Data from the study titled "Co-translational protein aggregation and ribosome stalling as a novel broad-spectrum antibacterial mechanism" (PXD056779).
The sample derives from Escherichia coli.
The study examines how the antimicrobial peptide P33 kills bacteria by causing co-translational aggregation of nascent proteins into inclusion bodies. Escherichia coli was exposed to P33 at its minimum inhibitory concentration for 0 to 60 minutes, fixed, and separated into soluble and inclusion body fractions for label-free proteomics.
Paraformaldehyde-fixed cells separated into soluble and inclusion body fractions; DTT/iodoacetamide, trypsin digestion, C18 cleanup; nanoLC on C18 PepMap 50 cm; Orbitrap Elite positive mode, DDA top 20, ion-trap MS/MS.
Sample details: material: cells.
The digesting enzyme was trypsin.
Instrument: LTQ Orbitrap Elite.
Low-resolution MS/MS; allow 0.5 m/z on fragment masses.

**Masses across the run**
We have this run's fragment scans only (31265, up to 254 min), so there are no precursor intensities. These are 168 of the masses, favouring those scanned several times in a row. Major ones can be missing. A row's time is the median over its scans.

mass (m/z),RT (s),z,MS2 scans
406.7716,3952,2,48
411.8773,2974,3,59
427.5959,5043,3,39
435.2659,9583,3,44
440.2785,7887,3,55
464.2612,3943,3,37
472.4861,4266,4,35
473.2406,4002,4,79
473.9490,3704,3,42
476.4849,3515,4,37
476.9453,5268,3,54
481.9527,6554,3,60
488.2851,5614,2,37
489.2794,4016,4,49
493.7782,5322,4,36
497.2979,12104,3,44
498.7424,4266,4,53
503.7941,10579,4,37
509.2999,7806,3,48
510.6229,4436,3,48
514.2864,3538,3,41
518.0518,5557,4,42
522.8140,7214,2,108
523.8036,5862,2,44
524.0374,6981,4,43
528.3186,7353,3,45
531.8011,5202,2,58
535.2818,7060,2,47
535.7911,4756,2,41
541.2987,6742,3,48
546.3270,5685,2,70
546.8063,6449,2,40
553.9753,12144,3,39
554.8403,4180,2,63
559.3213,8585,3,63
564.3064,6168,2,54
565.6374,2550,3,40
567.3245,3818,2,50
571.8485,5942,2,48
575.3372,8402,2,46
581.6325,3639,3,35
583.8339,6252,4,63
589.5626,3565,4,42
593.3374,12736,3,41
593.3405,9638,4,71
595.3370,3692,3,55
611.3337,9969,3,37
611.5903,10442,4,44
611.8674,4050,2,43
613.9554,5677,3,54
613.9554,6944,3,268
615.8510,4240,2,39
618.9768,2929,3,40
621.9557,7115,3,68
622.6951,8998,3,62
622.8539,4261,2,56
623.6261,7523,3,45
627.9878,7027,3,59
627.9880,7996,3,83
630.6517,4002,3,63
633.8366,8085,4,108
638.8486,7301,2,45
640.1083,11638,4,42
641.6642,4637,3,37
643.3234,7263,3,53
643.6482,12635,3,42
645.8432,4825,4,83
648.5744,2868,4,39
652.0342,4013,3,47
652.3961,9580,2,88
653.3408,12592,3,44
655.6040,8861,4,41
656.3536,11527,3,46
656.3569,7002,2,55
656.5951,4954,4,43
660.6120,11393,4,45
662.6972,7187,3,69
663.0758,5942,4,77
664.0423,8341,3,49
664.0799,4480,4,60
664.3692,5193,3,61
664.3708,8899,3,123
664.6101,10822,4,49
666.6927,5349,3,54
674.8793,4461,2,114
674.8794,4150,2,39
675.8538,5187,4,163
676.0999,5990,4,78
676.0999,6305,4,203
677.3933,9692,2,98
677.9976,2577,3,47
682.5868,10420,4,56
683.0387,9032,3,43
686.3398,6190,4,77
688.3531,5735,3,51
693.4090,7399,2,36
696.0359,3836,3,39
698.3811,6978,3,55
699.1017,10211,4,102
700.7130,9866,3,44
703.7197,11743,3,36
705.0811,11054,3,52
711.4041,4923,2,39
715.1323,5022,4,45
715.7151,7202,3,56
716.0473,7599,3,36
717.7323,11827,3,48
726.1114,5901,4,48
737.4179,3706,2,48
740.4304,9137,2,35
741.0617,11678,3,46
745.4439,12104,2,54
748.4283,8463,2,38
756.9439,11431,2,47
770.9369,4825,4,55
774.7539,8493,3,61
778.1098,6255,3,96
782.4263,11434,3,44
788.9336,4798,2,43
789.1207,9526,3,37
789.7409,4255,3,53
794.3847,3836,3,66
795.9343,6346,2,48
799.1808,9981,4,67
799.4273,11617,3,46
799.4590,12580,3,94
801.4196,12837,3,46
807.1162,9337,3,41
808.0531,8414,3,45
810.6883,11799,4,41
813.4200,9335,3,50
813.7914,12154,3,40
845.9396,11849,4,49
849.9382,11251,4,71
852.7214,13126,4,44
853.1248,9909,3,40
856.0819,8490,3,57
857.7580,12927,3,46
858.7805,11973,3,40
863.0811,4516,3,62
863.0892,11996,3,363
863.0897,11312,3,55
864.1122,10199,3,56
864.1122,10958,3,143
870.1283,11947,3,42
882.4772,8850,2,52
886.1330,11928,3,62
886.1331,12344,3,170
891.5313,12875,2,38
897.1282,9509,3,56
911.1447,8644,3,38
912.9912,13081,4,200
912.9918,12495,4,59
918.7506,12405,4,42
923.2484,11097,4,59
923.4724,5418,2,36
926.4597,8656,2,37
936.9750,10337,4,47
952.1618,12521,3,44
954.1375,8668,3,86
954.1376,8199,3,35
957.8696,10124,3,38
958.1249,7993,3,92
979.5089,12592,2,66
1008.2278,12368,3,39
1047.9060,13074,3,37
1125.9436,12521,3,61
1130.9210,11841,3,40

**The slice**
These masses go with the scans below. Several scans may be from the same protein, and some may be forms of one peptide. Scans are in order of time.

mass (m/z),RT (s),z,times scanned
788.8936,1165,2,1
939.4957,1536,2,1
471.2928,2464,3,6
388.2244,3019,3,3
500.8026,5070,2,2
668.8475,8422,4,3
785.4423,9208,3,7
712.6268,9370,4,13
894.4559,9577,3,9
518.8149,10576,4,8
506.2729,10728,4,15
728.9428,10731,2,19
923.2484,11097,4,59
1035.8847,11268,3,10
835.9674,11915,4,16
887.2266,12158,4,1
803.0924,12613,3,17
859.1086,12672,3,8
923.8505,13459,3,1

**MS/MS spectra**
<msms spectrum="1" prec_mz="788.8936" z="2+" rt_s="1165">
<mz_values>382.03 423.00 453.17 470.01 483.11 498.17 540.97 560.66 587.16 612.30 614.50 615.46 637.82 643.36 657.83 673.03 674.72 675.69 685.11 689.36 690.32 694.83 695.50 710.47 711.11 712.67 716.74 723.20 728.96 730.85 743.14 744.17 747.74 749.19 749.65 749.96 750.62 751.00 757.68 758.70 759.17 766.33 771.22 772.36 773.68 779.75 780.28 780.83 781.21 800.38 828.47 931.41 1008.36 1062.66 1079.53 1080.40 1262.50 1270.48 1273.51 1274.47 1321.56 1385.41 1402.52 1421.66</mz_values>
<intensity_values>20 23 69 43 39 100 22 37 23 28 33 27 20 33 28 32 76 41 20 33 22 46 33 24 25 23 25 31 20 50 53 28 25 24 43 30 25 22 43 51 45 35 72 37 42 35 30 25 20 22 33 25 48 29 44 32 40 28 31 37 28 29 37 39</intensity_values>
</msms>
Likeliest peptide: VRIEAQMHGGGHER (confidence 99%)
Ion assignments:
423.00 → y(3)-H2O
498.17 → y(4) or b(4)
612.30 → y(6)
749.19 → y(7)
779.75 → parent-H2O++
800.38 → a(7)
828.47 → b(7)
1008.36 → y(9)
1079.53 → y(10) or b(10)
1273.51 → b(12)
1321.56 → y(12)
1402.52 → b(13)

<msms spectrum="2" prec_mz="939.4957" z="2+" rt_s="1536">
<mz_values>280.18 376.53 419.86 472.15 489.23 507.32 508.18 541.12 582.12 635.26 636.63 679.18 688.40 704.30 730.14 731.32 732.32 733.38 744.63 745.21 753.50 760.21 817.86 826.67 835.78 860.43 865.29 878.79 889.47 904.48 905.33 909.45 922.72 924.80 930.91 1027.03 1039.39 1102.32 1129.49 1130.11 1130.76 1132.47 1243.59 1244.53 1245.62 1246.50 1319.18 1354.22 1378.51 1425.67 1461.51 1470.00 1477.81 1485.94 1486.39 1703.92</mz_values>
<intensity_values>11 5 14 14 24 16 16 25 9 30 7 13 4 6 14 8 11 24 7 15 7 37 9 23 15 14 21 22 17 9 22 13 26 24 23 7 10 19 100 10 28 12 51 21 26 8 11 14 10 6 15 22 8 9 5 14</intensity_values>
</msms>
Likeliest peptide: AHALNKNPQC(cam)GQASLIR (confidence 99%)
Ion assignments:
280.18 → b(3)
489.23 → b(5)-H2O
507.32 → b(5)
635.26 → b(6)
732.32 → b(7)-NH3
744.63 → y(7)
835.78 → y(15)++
904.48 → y(8)
1129.49 → y(10)
1243.59 → y(11)
1244.53 → y(11) isotope
1477.81 → b(14)
1485.94 → y(13)
1703.92 → b(16)

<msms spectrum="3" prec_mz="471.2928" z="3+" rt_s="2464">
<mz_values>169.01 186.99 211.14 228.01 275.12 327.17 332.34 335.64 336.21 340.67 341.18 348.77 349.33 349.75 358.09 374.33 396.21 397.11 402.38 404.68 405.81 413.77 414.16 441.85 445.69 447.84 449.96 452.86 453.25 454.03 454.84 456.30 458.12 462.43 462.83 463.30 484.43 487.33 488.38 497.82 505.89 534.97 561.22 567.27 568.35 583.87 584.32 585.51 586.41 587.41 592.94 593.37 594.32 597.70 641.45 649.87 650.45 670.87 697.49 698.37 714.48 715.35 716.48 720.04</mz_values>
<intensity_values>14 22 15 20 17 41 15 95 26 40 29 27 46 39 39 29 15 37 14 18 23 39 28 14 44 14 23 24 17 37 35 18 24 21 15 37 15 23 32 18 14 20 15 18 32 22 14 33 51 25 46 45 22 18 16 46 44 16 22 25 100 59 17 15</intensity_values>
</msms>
Likeliest peptide: LNKQTIQVIVGAK (confidence 99%)
Ion assignments:
211.14 → b(2)-NH3
275.12 → y(3)
349.75 → b(6)++
358.09 → y(7)++
374.33 → y(4)
413.77 → b(7)++
463.30 → b(8)++
484.43 → b(4)
487.33 → y(5)
585.51 → b(5)
586.41 → y(6)
587.41 → y(6) isotope
592.94 → y(11)++
649.87 → y(12)++
698.37 → b(6)
714.48 → y(7)
715.35 → y(7) isotope

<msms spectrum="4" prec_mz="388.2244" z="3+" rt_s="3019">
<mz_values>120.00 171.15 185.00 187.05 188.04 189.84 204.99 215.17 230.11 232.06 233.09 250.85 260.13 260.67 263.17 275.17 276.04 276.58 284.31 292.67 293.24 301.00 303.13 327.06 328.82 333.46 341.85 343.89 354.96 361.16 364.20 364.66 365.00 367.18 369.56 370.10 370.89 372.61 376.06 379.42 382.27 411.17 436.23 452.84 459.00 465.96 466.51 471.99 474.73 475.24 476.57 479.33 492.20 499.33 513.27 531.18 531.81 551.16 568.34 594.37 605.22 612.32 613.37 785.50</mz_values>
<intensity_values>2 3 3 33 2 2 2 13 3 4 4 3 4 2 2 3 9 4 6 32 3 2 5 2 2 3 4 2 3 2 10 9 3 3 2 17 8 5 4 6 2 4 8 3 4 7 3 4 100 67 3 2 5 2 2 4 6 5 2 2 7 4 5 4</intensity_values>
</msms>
Likeliest peptide: no peptide assigned

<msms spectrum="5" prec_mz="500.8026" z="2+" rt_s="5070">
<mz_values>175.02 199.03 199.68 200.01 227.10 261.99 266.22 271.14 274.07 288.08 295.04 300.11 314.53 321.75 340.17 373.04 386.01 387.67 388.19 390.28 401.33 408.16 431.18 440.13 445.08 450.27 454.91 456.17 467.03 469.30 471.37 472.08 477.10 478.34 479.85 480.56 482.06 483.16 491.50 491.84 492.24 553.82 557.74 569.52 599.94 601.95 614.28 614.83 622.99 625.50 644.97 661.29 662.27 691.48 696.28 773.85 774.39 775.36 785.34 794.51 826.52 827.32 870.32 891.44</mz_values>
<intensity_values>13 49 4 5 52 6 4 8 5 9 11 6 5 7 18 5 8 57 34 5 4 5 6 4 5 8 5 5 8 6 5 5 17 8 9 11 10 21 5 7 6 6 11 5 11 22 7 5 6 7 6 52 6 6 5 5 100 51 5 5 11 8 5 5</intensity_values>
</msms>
Likeliest peptide: LLIC(cam)NVIR (confidence 95%)
Ion assignments:
175.02 → y(1)
199.03 → a(2)
227.10 → b(2)
271.14 → y(2)-NH3
288.08 → y(2)
340.17 → b(3)
387.67 → y(6)++
614.28 → b(5)
661.29 → y(5)
662.27 → y(5) isotope
696.28 → b(6)-NH3
774.39 → y(6)
775.36 → y(6) isotope
826.52 → b(7)

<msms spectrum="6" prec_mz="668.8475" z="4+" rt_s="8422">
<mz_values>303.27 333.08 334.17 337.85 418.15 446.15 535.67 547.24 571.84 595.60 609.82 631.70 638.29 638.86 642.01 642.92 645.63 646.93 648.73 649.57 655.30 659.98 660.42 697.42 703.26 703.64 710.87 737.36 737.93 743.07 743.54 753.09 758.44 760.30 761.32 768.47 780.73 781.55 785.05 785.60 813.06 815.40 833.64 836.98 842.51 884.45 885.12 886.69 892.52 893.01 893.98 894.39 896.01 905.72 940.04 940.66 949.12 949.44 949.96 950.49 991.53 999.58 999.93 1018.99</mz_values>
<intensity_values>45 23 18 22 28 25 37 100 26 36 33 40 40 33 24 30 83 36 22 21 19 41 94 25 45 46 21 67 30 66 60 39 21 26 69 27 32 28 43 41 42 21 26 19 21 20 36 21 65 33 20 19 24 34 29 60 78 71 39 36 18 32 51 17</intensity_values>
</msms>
Likeliest peptide: AFNLPTKLPEGYHTLTLTQEDQR (confidence 99%)
Ion assignments:
303.27 → y(2)
333.08 → b(3)
418.15 → y(3)
446.15 → b(4)
547.24 → y(4)
595.60 → b(16)+++
710.87 → y(18)+++
753.09 → y(12)++
758.44 → y(6)-H2O
785.60 → b(14)++
892.52 → b(16)++
894.39 → y(15)++
940.04 → b(17)-H2O++
949.12 → b(17)++
999.93 → b(18)++

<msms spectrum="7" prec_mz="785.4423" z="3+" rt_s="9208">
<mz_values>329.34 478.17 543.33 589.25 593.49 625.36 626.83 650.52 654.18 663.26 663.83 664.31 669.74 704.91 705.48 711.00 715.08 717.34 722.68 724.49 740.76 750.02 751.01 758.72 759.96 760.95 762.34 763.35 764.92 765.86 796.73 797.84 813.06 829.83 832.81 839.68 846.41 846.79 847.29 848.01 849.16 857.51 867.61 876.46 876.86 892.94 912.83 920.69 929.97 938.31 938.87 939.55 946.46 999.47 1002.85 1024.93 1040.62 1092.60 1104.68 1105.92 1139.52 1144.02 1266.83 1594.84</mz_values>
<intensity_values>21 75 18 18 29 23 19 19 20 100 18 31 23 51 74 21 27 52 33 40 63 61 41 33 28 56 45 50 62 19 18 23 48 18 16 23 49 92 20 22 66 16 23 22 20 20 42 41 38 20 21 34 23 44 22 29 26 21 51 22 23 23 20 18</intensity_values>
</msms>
Likeliest peptide: AVQDVILKN(deam)GALNAAIVGQPAYK (confidence 70%); or AVQDVILKNGALN(deam)AAIVGQPAYK (confidence 10%); or AVQ(deam)DVILKNGALNAAIVGQPAYK (confidence 5%)
Ion assignments for the first candidate:
478.17 → y(4)
589.25 → y(5)-NH3
663.26 → y(6)
669.74 → b(13)++
704.91 → b(14)++
740.76 → b(15)++
762.34 → y(7)
796.73 → b(16)++
846.79 → b(17)++
857.51 → y(8)-H2O
867.61 → b(8)
929.97 → b(19)-H2O++
938.87 → b(19)++
946.46 → y(9)
999.47 → y(10)-H2O
1092.60 → y(21)++ or b(11)-H2O
1104.68 → b(22)++

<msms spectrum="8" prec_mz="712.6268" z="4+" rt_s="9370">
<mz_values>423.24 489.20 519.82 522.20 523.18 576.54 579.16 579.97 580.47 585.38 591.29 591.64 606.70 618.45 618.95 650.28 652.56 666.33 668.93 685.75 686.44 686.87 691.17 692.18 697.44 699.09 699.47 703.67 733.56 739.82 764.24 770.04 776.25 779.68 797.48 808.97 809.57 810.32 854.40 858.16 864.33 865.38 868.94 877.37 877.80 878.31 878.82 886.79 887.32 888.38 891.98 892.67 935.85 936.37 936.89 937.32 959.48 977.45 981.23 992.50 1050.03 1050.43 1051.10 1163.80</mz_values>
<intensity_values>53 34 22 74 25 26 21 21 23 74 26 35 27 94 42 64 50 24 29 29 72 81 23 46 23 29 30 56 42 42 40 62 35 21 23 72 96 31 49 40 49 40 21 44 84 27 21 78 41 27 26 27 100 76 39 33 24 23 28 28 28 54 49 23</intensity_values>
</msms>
Likeliest peptide: ASDVKDSSLRVPN(deam)GVSGTVIDVQVFTR (confidence 80%); or ASDVKDSSLR(cit)VPNGVSGTVIDVQVFTR (confidence 5%)
Ion assignments for the first candidate:
423.24 → y(3)
522.20 → y(4)
523.18 → y(4) isotope
579.97 → b(11)++
650.28 → y(5)
685.75 → b(13)++
686.87 → y(19)+++
733.56 → b(22)+++
739.82 → y(14)++
764.24 → b(15)++
776.25 → b(23)+++
864.33 → y(7)
886.79 → b(18)++
891.98 → b(26)+++
935.85 → b(19)++
959.48 → y(8)-H2O
977.45 → y(8)
992.50 → b(20)++
1050.43 → b(21)++
1163.80 → b(23)++

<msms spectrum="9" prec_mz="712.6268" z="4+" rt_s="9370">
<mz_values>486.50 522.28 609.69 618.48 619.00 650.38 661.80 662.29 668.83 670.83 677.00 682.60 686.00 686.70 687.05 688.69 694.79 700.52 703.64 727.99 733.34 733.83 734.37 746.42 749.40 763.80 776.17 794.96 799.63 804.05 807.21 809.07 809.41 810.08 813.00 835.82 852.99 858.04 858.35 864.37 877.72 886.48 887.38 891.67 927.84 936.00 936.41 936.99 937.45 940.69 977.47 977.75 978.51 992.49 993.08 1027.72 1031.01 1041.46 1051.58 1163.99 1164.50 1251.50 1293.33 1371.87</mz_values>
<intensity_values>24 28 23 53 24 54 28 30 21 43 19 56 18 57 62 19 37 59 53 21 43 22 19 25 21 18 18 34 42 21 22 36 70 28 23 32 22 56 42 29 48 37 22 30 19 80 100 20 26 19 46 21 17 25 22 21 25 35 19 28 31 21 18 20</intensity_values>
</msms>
Likeliest peptide: ASDVKDSSLRVPN(deam)GVSGTVIDVQVFTR (confidence 85%); or none of these (confidence 15%)
Ion assignments:
522.28 → y(4)
650.38 → y(5)
662.29 → b(20)+++
677.00 → b(13)-H2O++
686.00 → b(13)++
687.05 → y(19)+++
700.52 → b(21)+++
749.40 → y(6)
763.80 → b(15)++
809.41 → b(24)+++
835.82 → b(17)++
858.35 → b(25)+++
864.37 → y(7)
886.48 → b(18)++
936.41 → b(19)++
977.47 → y(8)
992.49 → b(20)++
1163.99 → b(23)++

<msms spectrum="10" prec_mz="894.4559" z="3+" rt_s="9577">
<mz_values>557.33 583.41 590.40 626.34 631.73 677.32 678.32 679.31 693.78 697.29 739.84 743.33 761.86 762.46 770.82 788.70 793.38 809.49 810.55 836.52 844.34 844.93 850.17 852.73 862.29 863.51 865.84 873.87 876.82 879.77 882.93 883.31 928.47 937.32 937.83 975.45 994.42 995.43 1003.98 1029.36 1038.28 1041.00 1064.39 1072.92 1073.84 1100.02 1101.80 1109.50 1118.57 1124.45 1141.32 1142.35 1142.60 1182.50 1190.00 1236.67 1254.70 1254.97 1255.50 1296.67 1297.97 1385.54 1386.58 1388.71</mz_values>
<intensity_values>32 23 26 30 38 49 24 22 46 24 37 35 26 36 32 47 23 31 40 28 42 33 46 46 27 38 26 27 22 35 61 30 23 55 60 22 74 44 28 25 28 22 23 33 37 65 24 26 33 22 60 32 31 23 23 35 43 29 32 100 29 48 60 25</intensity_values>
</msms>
Likeliest peptide: NNRVVILSAGTGNPFFTTDSAAC(cam)LR (confidence 90%)
Ion assignments:
590.40 → y(5)
677.32 → y(6)
678.32 → y(6) isotope
693.78 → y(12)++
697.29 → b(14)++
761.86 → b(15)-H2O++
770.82 → b(15)++
809.49 → b(7)
844.34 → b(16)++
937.32 → y(18)++
994.42 → y(9)
995.43 → y(9) isotope
1041.00 → y(20)-H2O++
1100.02 → y(21)++
1124.45 → y(10)-NH3
1182.50 → b(12)
1296.67 → b(13)
1385.54 → y(12)

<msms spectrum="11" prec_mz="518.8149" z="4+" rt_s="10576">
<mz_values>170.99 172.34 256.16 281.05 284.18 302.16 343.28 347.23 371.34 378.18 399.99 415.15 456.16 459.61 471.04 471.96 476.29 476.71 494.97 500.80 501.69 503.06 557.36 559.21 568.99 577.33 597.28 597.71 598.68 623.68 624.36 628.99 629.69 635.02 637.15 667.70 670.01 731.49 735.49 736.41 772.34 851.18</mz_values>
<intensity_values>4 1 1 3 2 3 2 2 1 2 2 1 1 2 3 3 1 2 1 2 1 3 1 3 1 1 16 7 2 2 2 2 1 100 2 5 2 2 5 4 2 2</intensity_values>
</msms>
Likeliest peptide: KDVIFSLEVIENLIKAIK (confidence 90%)
Ion assignments:
302.16 → b(5)++
635.02 → y(11)++
735.49 → y(13)++

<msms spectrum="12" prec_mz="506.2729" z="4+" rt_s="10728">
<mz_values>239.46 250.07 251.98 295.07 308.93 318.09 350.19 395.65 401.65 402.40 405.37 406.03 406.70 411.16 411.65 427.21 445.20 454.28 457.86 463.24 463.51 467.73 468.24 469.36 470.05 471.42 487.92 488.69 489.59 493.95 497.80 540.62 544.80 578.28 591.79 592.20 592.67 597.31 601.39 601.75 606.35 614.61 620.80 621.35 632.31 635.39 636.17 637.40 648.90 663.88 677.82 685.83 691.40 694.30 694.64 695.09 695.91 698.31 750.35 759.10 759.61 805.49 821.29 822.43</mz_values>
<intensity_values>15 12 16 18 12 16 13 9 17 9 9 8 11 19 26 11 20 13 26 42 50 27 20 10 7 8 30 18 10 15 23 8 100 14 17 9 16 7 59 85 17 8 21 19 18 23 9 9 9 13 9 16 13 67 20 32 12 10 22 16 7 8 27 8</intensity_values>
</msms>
Likeliest peptide: YKTIEWLNYIATELHK (confidence 99%)
Ion assignments:
463.51 → y(11)+++
487.92 → y(8)++
544.80 → y(9)++
597.31 → b(9)-H2O++
601.75 → y(10)++
606.35 → b(9)++
635.39 → b(5)
694.30 → y(11)++
698.31 → y(6) or b(11)++
759.10 → y(12)++
821.29 → b(6)
822.43 → b(6) isotope

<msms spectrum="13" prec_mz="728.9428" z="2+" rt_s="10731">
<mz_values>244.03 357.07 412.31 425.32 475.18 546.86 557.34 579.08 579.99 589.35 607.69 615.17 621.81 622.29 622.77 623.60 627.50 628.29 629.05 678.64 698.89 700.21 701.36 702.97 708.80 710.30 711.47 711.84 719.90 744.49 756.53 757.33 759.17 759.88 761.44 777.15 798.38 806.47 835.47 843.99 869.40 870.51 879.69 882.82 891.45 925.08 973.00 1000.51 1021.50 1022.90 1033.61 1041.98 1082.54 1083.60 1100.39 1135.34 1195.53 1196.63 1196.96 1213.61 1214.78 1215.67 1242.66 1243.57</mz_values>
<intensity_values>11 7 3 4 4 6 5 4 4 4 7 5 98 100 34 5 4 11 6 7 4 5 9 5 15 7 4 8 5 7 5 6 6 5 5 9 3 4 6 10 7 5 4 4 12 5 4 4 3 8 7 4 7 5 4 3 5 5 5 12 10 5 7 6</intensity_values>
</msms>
Likeliest peptide: TLPLYLQASLLPK (confidence 99%)
Ion assignments:
244.03 → y(2)
357.07 → y(3)
557.34 → y(5)
622.29 → y(11)++
628.29 → y(6)
701.36 → b(6)
719.90 → parent-H2O++
869.40 → y(8)
870.51 → y(8) isotope
1082.54 → b(10)-H2O
1195.53 → b(11)-H2O
1196.63 → b(11)-NH3
1213.61 → b(11)
1214.78 → b(11) isotope
1242.66 → y(11)
1243.57 → y(11) isotope

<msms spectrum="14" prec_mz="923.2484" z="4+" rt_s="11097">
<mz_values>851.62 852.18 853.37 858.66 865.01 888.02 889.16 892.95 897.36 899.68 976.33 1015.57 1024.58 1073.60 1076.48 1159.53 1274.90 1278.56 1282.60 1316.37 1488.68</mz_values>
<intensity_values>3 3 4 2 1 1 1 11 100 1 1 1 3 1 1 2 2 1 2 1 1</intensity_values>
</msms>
Likeliest peptide: ERYIGVSGVLLKSDLYLTLGISGQIQHM(ox)VGGNGAK (confidence 60%); or none of these (confidence 40%)
Ion assignments:
892.95 → y(18)++ or b(25)+++
897.36 → b(16)++
1282.60 → b(24)++

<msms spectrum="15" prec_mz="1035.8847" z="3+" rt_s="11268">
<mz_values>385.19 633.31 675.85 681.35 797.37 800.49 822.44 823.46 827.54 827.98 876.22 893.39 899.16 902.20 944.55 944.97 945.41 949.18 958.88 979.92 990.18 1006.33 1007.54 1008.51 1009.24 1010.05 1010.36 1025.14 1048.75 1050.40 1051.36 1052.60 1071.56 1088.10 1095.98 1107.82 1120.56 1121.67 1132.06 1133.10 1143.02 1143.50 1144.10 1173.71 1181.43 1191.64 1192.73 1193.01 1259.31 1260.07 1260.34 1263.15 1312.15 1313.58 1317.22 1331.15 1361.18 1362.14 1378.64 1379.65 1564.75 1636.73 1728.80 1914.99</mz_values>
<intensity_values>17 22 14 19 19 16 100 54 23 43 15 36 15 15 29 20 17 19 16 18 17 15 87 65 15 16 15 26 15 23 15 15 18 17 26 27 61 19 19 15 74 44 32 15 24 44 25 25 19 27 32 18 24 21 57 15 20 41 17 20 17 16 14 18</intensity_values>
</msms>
Likeliest peptide: YPNVDGVVGLNHLYGC(cam)GVAINAPAAVVPIR (confidence 90%)
Ion assignments:
385.19 → y(3)
633.31 → b(12)++
822.44 → y(8)
823.46 → y(8) isotope
893.39 → y(9)
949.18 → y(28)+++ or b(18)-H2O++
1007.54 → y(10)
1008.51 → y(10) isotope
1050.40 → b(20)++
1120.56 → y(11)
1121.67 → y(11) isotope
1132.06 → y(22)++
1143.02 → b(22)++
1173.71 → y(12)-H2O
1181.43 → y(23)++
1191.64 → y(12)
1192.73 → y(12) isotope
1259.31 → y(25)++
1312.15 → b(26)++
1361.18 → b(27)++
1378.64 → b(13)
1564.75 → y(16)
1914.99 → b(18)

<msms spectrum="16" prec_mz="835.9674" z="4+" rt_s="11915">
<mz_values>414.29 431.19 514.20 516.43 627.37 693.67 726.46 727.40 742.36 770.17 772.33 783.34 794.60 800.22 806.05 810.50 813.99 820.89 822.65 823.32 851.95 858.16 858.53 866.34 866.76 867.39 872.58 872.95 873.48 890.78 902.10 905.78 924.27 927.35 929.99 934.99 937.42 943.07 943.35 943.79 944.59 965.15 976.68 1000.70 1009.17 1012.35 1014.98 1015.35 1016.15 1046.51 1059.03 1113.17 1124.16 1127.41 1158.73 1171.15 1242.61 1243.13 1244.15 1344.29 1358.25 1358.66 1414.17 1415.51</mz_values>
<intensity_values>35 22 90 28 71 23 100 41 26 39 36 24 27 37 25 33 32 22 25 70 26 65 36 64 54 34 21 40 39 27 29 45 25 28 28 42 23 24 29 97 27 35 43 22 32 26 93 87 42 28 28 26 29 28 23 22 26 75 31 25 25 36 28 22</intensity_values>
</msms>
Likeliest peptide: AVKDQIDAIYHQTGVRPLVFYSIVLPEIR (confidence 90%)
Ion assignments:
414.29 → b(4)
514.20 → y(4)
627.37 → y(5)
726.46 → y(6)
727.40 → y(6) isotope
806.05 → b(21)+++
820.89 → b(15)++
851.95 → y(14)++ or y(22)-H2O+++
858.16 → y(22)+++
872.58 → b(23)+++
905.78 → b(24)+++
929.99 → y(16)++
937.42 → b(9)-NH3 or b(25)-H2O+++
943.35 → b(25)+++
976.68 → y(25)+++
1014.98 → y(26)+++
1414.17 → b(25)++

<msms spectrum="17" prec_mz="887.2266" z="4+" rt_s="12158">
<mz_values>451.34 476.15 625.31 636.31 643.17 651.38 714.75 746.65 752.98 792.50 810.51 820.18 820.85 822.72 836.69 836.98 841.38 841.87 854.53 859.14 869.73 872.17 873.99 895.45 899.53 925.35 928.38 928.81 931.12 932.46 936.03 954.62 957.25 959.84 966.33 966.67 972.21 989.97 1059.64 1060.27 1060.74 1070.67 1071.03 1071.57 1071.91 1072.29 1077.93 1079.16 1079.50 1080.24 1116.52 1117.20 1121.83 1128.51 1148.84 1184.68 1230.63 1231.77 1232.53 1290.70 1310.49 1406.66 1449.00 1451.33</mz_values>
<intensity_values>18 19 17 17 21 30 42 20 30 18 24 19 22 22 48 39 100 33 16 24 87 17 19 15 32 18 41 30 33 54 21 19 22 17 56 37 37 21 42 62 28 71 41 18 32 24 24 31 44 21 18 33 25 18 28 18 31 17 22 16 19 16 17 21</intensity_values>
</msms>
Likeliest peptide: LAQGPIALYC(cam)GFDPTADSLHLGHLVPLLC(cam)LKR (confidence 90%)
Ion assignments:
651.38 → b(7)
873.99 → y(23)+++
899.53 → y(7)
928.38 → y(24)+++
936.03 → y(16)++
1059.64 → y(28)+++ or a(10)
1070.67 → y(19)++
1128.51 → y(20)++
1230.63 → y(22)++ or y(10)-H2O
1310.49 → y(23)++
1406.66 → b(13)

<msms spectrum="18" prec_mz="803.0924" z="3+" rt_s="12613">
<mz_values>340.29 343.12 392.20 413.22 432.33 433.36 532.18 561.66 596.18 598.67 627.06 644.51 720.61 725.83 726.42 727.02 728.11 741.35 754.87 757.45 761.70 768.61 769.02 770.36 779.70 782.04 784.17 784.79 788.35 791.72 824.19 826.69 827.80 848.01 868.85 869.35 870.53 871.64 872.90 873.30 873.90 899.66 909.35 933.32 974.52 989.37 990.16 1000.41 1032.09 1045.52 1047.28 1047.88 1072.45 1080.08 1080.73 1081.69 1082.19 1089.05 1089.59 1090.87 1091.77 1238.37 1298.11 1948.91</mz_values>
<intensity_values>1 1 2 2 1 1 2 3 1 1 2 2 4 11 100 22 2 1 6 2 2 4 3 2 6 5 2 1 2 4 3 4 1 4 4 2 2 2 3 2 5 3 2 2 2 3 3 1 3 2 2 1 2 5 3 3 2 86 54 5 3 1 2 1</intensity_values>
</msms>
Likeliest peptide: AC(cam)PTNQEVLC(cam)LHNLLLVLSGR (confidence 99%)
Ion assignments:
561.66 → y(10)++
726.42 → y(19)+++
754.87 → y(13)++
779.70 → y(20)+++
868.85 → y(15)++
989.37 → y(17)++
1089.05 → y(19)++ or b(19)++

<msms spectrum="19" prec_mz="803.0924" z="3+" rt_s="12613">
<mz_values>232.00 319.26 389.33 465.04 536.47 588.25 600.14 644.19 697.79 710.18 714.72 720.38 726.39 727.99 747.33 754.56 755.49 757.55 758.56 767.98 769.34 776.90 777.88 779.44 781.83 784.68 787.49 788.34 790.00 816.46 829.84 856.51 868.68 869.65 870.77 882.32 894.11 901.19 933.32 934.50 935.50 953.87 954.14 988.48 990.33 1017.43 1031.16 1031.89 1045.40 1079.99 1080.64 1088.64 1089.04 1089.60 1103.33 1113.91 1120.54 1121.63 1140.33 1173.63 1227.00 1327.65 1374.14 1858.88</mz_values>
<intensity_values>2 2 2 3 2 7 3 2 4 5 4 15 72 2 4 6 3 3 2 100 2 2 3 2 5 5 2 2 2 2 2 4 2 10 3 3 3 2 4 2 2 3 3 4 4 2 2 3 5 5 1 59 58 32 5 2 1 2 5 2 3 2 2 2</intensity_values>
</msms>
The same precursor as scan 18 and at about the same time. Recurring here: that scan's y(13)++, y(15)++ and y(19)+++.
Likeliest peptide: AC(cam)PTNQEVLC(cam)LHNLLLVLSGR (confidence 99%)
Ion assignments:
319.26 → y(3)
697.79 → y(12)++
720.38 → y(19)-H2O+++
726.39 → y(19)+++
754.56 → y(13)++
757.55 → y(7)
758.56 → y(7) isotope
868.68 → y(15)++
988.48 → b(17)++
1045.40 → b(18)++
1088.64 → y(19)++ or b(19)++
1121.63 → y(10)
1173.63 → b(10)
1858.88 → b(16)-H2O

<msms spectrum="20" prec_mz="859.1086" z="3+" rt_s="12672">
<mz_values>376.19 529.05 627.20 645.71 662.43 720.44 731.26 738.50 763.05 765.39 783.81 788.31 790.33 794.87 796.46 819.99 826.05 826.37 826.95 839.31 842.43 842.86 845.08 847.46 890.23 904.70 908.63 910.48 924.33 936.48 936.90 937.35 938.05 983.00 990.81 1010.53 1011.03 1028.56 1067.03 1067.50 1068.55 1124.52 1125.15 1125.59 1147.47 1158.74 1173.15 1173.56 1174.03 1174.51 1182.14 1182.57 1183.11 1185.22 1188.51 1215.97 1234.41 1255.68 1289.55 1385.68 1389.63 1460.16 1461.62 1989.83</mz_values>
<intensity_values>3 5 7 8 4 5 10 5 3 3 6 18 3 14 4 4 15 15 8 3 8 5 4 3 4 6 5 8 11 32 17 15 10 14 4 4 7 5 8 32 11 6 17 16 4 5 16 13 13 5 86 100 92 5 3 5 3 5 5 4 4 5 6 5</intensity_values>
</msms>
Likeliest peptide: VINDNFGIIEGLMTTVHATTATQK picked at isotope +1 (confidence 90%)
Ion assignments:
376.19 → y(3)
720.44 → y(7)
788.31 → y(22)+++
794.87 → y(15)++
826.05 → y(23)+++
842.43 → y(16)-H2O++
936.48 → y(18)++
1067.50 → y(20)++
1124.52 → y(21)++
1158.74 → y(11)
1289.55 → y(12)
1385.68 → y(13)-NH3

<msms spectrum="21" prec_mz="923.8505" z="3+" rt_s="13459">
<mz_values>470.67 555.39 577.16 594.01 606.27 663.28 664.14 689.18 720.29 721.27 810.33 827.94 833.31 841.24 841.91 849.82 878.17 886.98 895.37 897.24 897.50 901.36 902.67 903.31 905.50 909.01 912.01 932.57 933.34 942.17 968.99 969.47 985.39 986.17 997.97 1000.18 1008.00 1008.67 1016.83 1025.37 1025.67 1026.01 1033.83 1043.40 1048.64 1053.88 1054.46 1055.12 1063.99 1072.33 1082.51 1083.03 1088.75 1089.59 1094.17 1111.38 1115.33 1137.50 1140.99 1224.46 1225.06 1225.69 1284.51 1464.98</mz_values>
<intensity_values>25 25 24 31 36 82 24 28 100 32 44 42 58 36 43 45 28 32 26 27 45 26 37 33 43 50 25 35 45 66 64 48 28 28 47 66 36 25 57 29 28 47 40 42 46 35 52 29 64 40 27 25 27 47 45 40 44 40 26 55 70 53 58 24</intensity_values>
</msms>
Likeliest peptide: MAQEIKELVELGIQVGVVIGGGNLFR (confidence 90%)
Ion assignments:
606.27 → y(5)
663.28 → y(6)
664.14 → y(6) isotope
720.29 → y(7)
721.27 → y(7) isotope
833.31 → y(8)
841.91 → b(15)++
932.57 → y(9)
968.99 → b(18)++
1025.67 → b(19)++
1054.46 → b(20)++
1082.51 → b(21)++
1088.75 → y(11)
1111.38 → b(22)++
1225.06 → b(24)++
1284.51 → b(11) or y(24)++

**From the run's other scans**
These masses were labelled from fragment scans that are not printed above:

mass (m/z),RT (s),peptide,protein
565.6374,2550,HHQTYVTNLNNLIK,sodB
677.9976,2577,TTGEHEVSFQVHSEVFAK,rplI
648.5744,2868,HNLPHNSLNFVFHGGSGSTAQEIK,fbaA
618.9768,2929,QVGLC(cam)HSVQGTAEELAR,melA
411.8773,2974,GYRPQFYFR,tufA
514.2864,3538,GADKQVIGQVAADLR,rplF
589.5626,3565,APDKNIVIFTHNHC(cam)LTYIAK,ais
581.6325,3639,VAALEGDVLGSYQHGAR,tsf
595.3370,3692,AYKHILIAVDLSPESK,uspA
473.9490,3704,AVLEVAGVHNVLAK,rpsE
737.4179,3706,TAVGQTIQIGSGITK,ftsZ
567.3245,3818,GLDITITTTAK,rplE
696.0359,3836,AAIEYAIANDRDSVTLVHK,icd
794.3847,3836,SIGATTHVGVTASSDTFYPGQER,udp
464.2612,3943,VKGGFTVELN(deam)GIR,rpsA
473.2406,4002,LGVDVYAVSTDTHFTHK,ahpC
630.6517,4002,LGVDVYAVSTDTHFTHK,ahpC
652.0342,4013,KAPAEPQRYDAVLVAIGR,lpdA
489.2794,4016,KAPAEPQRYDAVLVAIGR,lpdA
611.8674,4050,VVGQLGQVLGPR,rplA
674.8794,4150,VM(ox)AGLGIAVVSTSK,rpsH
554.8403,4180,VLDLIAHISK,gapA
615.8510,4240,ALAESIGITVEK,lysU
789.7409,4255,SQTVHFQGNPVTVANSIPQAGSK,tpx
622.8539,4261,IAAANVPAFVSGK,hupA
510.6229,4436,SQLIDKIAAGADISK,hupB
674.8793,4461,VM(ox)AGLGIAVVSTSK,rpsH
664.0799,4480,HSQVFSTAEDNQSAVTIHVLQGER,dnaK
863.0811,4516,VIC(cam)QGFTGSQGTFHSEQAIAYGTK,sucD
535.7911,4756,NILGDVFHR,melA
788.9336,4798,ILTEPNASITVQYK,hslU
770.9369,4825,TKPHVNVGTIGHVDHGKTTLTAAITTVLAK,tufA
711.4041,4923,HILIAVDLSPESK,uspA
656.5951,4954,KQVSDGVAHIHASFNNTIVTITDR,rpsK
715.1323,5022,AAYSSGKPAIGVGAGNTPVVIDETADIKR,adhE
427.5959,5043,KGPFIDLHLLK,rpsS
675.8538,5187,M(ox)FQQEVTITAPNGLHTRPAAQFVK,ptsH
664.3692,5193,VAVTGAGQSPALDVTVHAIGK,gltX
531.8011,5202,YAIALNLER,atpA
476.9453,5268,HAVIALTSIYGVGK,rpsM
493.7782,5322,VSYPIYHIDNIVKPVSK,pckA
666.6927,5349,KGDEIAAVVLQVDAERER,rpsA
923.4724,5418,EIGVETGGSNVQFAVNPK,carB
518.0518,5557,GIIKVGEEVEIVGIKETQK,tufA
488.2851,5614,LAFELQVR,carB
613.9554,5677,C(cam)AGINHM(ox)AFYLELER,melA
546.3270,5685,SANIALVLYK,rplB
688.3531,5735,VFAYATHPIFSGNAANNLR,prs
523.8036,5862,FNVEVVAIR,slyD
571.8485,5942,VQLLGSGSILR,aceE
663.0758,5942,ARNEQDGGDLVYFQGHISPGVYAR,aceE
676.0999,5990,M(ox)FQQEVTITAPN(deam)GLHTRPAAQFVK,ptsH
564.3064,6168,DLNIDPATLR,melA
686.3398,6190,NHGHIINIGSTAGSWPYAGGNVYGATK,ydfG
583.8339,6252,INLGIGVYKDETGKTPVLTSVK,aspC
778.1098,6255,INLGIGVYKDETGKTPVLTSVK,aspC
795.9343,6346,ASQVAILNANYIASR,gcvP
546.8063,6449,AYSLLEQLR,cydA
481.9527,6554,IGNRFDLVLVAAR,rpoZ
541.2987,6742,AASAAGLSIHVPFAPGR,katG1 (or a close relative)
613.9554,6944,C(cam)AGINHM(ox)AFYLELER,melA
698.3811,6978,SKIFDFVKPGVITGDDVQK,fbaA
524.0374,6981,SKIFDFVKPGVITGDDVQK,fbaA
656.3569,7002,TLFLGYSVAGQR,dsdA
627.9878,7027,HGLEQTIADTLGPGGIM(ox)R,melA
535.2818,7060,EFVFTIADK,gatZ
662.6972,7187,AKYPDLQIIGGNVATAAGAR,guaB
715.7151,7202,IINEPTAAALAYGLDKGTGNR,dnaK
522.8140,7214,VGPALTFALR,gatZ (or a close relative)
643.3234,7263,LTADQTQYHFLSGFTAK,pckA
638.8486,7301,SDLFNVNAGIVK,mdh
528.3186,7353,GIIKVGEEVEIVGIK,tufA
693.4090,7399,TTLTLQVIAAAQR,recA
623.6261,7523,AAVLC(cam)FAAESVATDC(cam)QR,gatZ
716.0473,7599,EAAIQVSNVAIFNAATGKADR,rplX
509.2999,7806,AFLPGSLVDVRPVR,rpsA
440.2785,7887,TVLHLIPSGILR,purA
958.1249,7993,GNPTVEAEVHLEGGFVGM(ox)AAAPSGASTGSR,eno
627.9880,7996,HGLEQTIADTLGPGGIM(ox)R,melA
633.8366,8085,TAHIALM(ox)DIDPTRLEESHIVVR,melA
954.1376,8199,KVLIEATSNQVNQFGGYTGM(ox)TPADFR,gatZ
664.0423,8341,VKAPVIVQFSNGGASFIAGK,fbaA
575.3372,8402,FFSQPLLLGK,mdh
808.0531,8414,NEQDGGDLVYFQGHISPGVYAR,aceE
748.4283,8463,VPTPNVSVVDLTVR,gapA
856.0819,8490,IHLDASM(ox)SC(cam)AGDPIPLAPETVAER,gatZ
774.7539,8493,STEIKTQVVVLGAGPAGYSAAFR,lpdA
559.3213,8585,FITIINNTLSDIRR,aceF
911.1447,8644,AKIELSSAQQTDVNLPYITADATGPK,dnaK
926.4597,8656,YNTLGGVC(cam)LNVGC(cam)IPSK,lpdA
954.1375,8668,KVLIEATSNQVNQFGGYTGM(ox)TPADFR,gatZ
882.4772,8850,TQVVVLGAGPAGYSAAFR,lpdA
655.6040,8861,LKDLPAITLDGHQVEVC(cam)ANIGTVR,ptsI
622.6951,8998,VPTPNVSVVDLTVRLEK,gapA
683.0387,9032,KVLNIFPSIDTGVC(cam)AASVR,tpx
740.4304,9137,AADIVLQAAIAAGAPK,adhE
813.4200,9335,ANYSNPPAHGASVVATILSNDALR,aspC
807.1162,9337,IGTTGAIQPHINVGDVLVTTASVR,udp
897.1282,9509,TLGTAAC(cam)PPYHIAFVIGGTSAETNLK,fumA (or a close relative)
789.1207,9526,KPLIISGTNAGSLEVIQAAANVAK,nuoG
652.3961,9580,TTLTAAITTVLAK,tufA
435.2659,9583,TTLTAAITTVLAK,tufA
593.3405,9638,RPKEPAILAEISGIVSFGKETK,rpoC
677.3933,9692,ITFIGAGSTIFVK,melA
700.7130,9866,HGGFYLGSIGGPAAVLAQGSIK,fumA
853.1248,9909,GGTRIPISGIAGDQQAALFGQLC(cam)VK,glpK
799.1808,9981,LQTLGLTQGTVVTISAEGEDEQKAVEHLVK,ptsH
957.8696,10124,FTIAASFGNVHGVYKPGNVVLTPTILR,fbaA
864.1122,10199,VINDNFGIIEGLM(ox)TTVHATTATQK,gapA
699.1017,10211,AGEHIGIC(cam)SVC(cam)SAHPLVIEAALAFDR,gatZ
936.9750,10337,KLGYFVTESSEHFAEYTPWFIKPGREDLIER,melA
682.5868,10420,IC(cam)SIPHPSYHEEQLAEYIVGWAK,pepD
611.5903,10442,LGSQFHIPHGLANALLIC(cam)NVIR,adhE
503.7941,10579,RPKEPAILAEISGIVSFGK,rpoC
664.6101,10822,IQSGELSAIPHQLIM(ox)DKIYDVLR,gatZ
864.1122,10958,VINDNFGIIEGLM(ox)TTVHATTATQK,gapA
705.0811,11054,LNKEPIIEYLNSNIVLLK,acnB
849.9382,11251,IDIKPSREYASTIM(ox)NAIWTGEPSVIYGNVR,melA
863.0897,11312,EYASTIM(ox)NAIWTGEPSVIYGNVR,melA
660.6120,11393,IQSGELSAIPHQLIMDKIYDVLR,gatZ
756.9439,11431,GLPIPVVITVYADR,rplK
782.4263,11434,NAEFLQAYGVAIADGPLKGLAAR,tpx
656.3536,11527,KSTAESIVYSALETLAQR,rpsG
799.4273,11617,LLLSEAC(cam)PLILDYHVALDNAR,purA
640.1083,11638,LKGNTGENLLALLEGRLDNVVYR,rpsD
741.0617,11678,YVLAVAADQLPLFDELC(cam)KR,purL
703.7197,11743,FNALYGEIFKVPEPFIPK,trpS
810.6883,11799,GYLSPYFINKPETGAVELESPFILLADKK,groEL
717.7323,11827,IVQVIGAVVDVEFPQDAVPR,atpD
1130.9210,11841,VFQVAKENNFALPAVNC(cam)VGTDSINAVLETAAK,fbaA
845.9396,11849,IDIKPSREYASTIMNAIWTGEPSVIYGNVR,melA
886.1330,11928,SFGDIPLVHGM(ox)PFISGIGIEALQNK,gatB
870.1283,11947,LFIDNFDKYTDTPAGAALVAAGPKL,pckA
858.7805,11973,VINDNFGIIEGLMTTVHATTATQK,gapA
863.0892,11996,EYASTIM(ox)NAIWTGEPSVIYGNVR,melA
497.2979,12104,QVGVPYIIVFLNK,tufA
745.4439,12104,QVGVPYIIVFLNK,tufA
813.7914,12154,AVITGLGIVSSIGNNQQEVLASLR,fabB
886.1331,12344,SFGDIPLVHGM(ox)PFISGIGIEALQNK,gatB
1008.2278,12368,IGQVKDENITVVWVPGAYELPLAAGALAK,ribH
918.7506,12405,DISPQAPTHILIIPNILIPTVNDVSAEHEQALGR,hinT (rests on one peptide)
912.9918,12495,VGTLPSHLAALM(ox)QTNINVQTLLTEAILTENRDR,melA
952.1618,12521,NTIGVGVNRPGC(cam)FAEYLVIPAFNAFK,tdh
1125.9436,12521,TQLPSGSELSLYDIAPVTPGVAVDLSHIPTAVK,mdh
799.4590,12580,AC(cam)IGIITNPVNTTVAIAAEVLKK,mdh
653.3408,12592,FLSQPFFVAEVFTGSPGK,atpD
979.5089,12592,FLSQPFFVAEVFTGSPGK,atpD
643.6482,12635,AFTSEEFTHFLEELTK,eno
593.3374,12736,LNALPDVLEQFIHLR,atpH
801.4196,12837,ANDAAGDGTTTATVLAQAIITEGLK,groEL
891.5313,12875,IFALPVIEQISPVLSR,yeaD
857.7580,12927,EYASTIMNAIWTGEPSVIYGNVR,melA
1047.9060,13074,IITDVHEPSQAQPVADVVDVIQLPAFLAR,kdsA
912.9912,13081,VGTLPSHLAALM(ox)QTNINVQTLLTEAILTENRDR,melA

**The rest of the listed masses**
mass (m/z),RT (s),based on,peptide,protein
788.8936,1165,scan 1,VRIEAQMHGGGHER,iscS
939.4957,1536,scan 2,AHALNKNPQC(cam)GQASLIR,yphG
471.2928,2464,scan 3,LNKQTIQVIVGAK,nagE
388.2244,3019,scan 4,no label,-
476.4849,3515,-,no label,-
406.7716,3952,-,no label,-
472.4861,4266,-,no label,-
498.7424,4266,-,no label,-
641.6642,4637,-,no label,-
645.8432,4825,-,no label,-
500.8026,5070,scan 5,LLIC(cam)NVIR,adhE
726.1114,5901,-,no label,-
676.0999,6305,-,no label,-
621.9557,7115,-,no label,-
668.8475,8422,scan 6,AFNLPTKLPEGYHTLTLTQEDQR,malQ
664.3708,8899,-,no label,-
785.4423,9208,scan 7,AVQDVILKN(deam)GALNAAIVGQPAYK (site uncertain),adhE
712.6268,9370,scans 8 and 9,ASDVKDSSLRVPN(deam)GVSGTVIDVQVFTR,rpoB
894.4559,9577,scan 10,NNRVVILSAGTGNPFFTTDSAAC(cam)LR,pyrH
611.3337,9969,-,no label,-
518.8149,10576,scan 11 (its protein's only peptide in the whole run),KDVIFSLEVIENLIKAIK,Uncharacterized protein (A0A9Q7EFC0) (rests on one peptide)
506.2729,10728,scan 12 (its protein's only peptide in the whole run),YKTIEWLNYIATELHK,gstA (rests on one peptide)
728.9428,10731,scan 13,TLPLYLQASLLPK,yphG
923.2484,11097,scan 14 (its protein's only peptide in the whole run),ERYIGVSGVLLKSDLYLTLGISGQIQHM(ox)VGGNGAK (uncertain),"ydiR, if the peptide is right (rests on one peptide)"
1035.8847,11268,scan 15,YPNVDGVVGLNHLYGC(cam)GVAINAPAAVVPIR,garD
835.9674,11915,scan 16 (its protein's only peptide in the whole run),AVKDQIDAIYHQTGVRPLVFYSIVLPEIR,ppsR (rests on one peptide)
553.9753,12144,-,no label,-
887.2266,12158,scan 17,LAQGPIALYC(cam)GFDPTADSLHLGHLVPLLC(cam)LKR,tyrS
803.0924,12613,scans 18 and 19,AC(cam)PTNQEVLC(cam)LHNLLLVLSGR,yphG
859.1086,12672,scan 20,VINDNFGIIEGLMTTVHATTATQK picked at isotope +1,gapA
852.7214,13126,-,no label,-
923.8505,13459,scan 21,MAQEIKELVELGIQVGVVIGGGNLFR,pyrH

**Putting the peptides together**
- Scans 2, 13, 18 and 19: 3 peptides of Uncharacterized protein YphG (yphG, P76585). These scans cover residues 525-541, 598-618 and 695-707 of its 1093 residues.
- Scans 5 and 7: 2 peptides of Bifunctional aldehyde-alcohol dehydrogenase AdhE (adhE, P0A9Q8). These scans cover residues 281-303 and 743-750 of its 891 residues.
- Scans 10 and 21: 2 peptides of Uridylate kinase (pyrH, P0A7F1). These scans cover residues 37-62 and 128-152 of its 241 residues.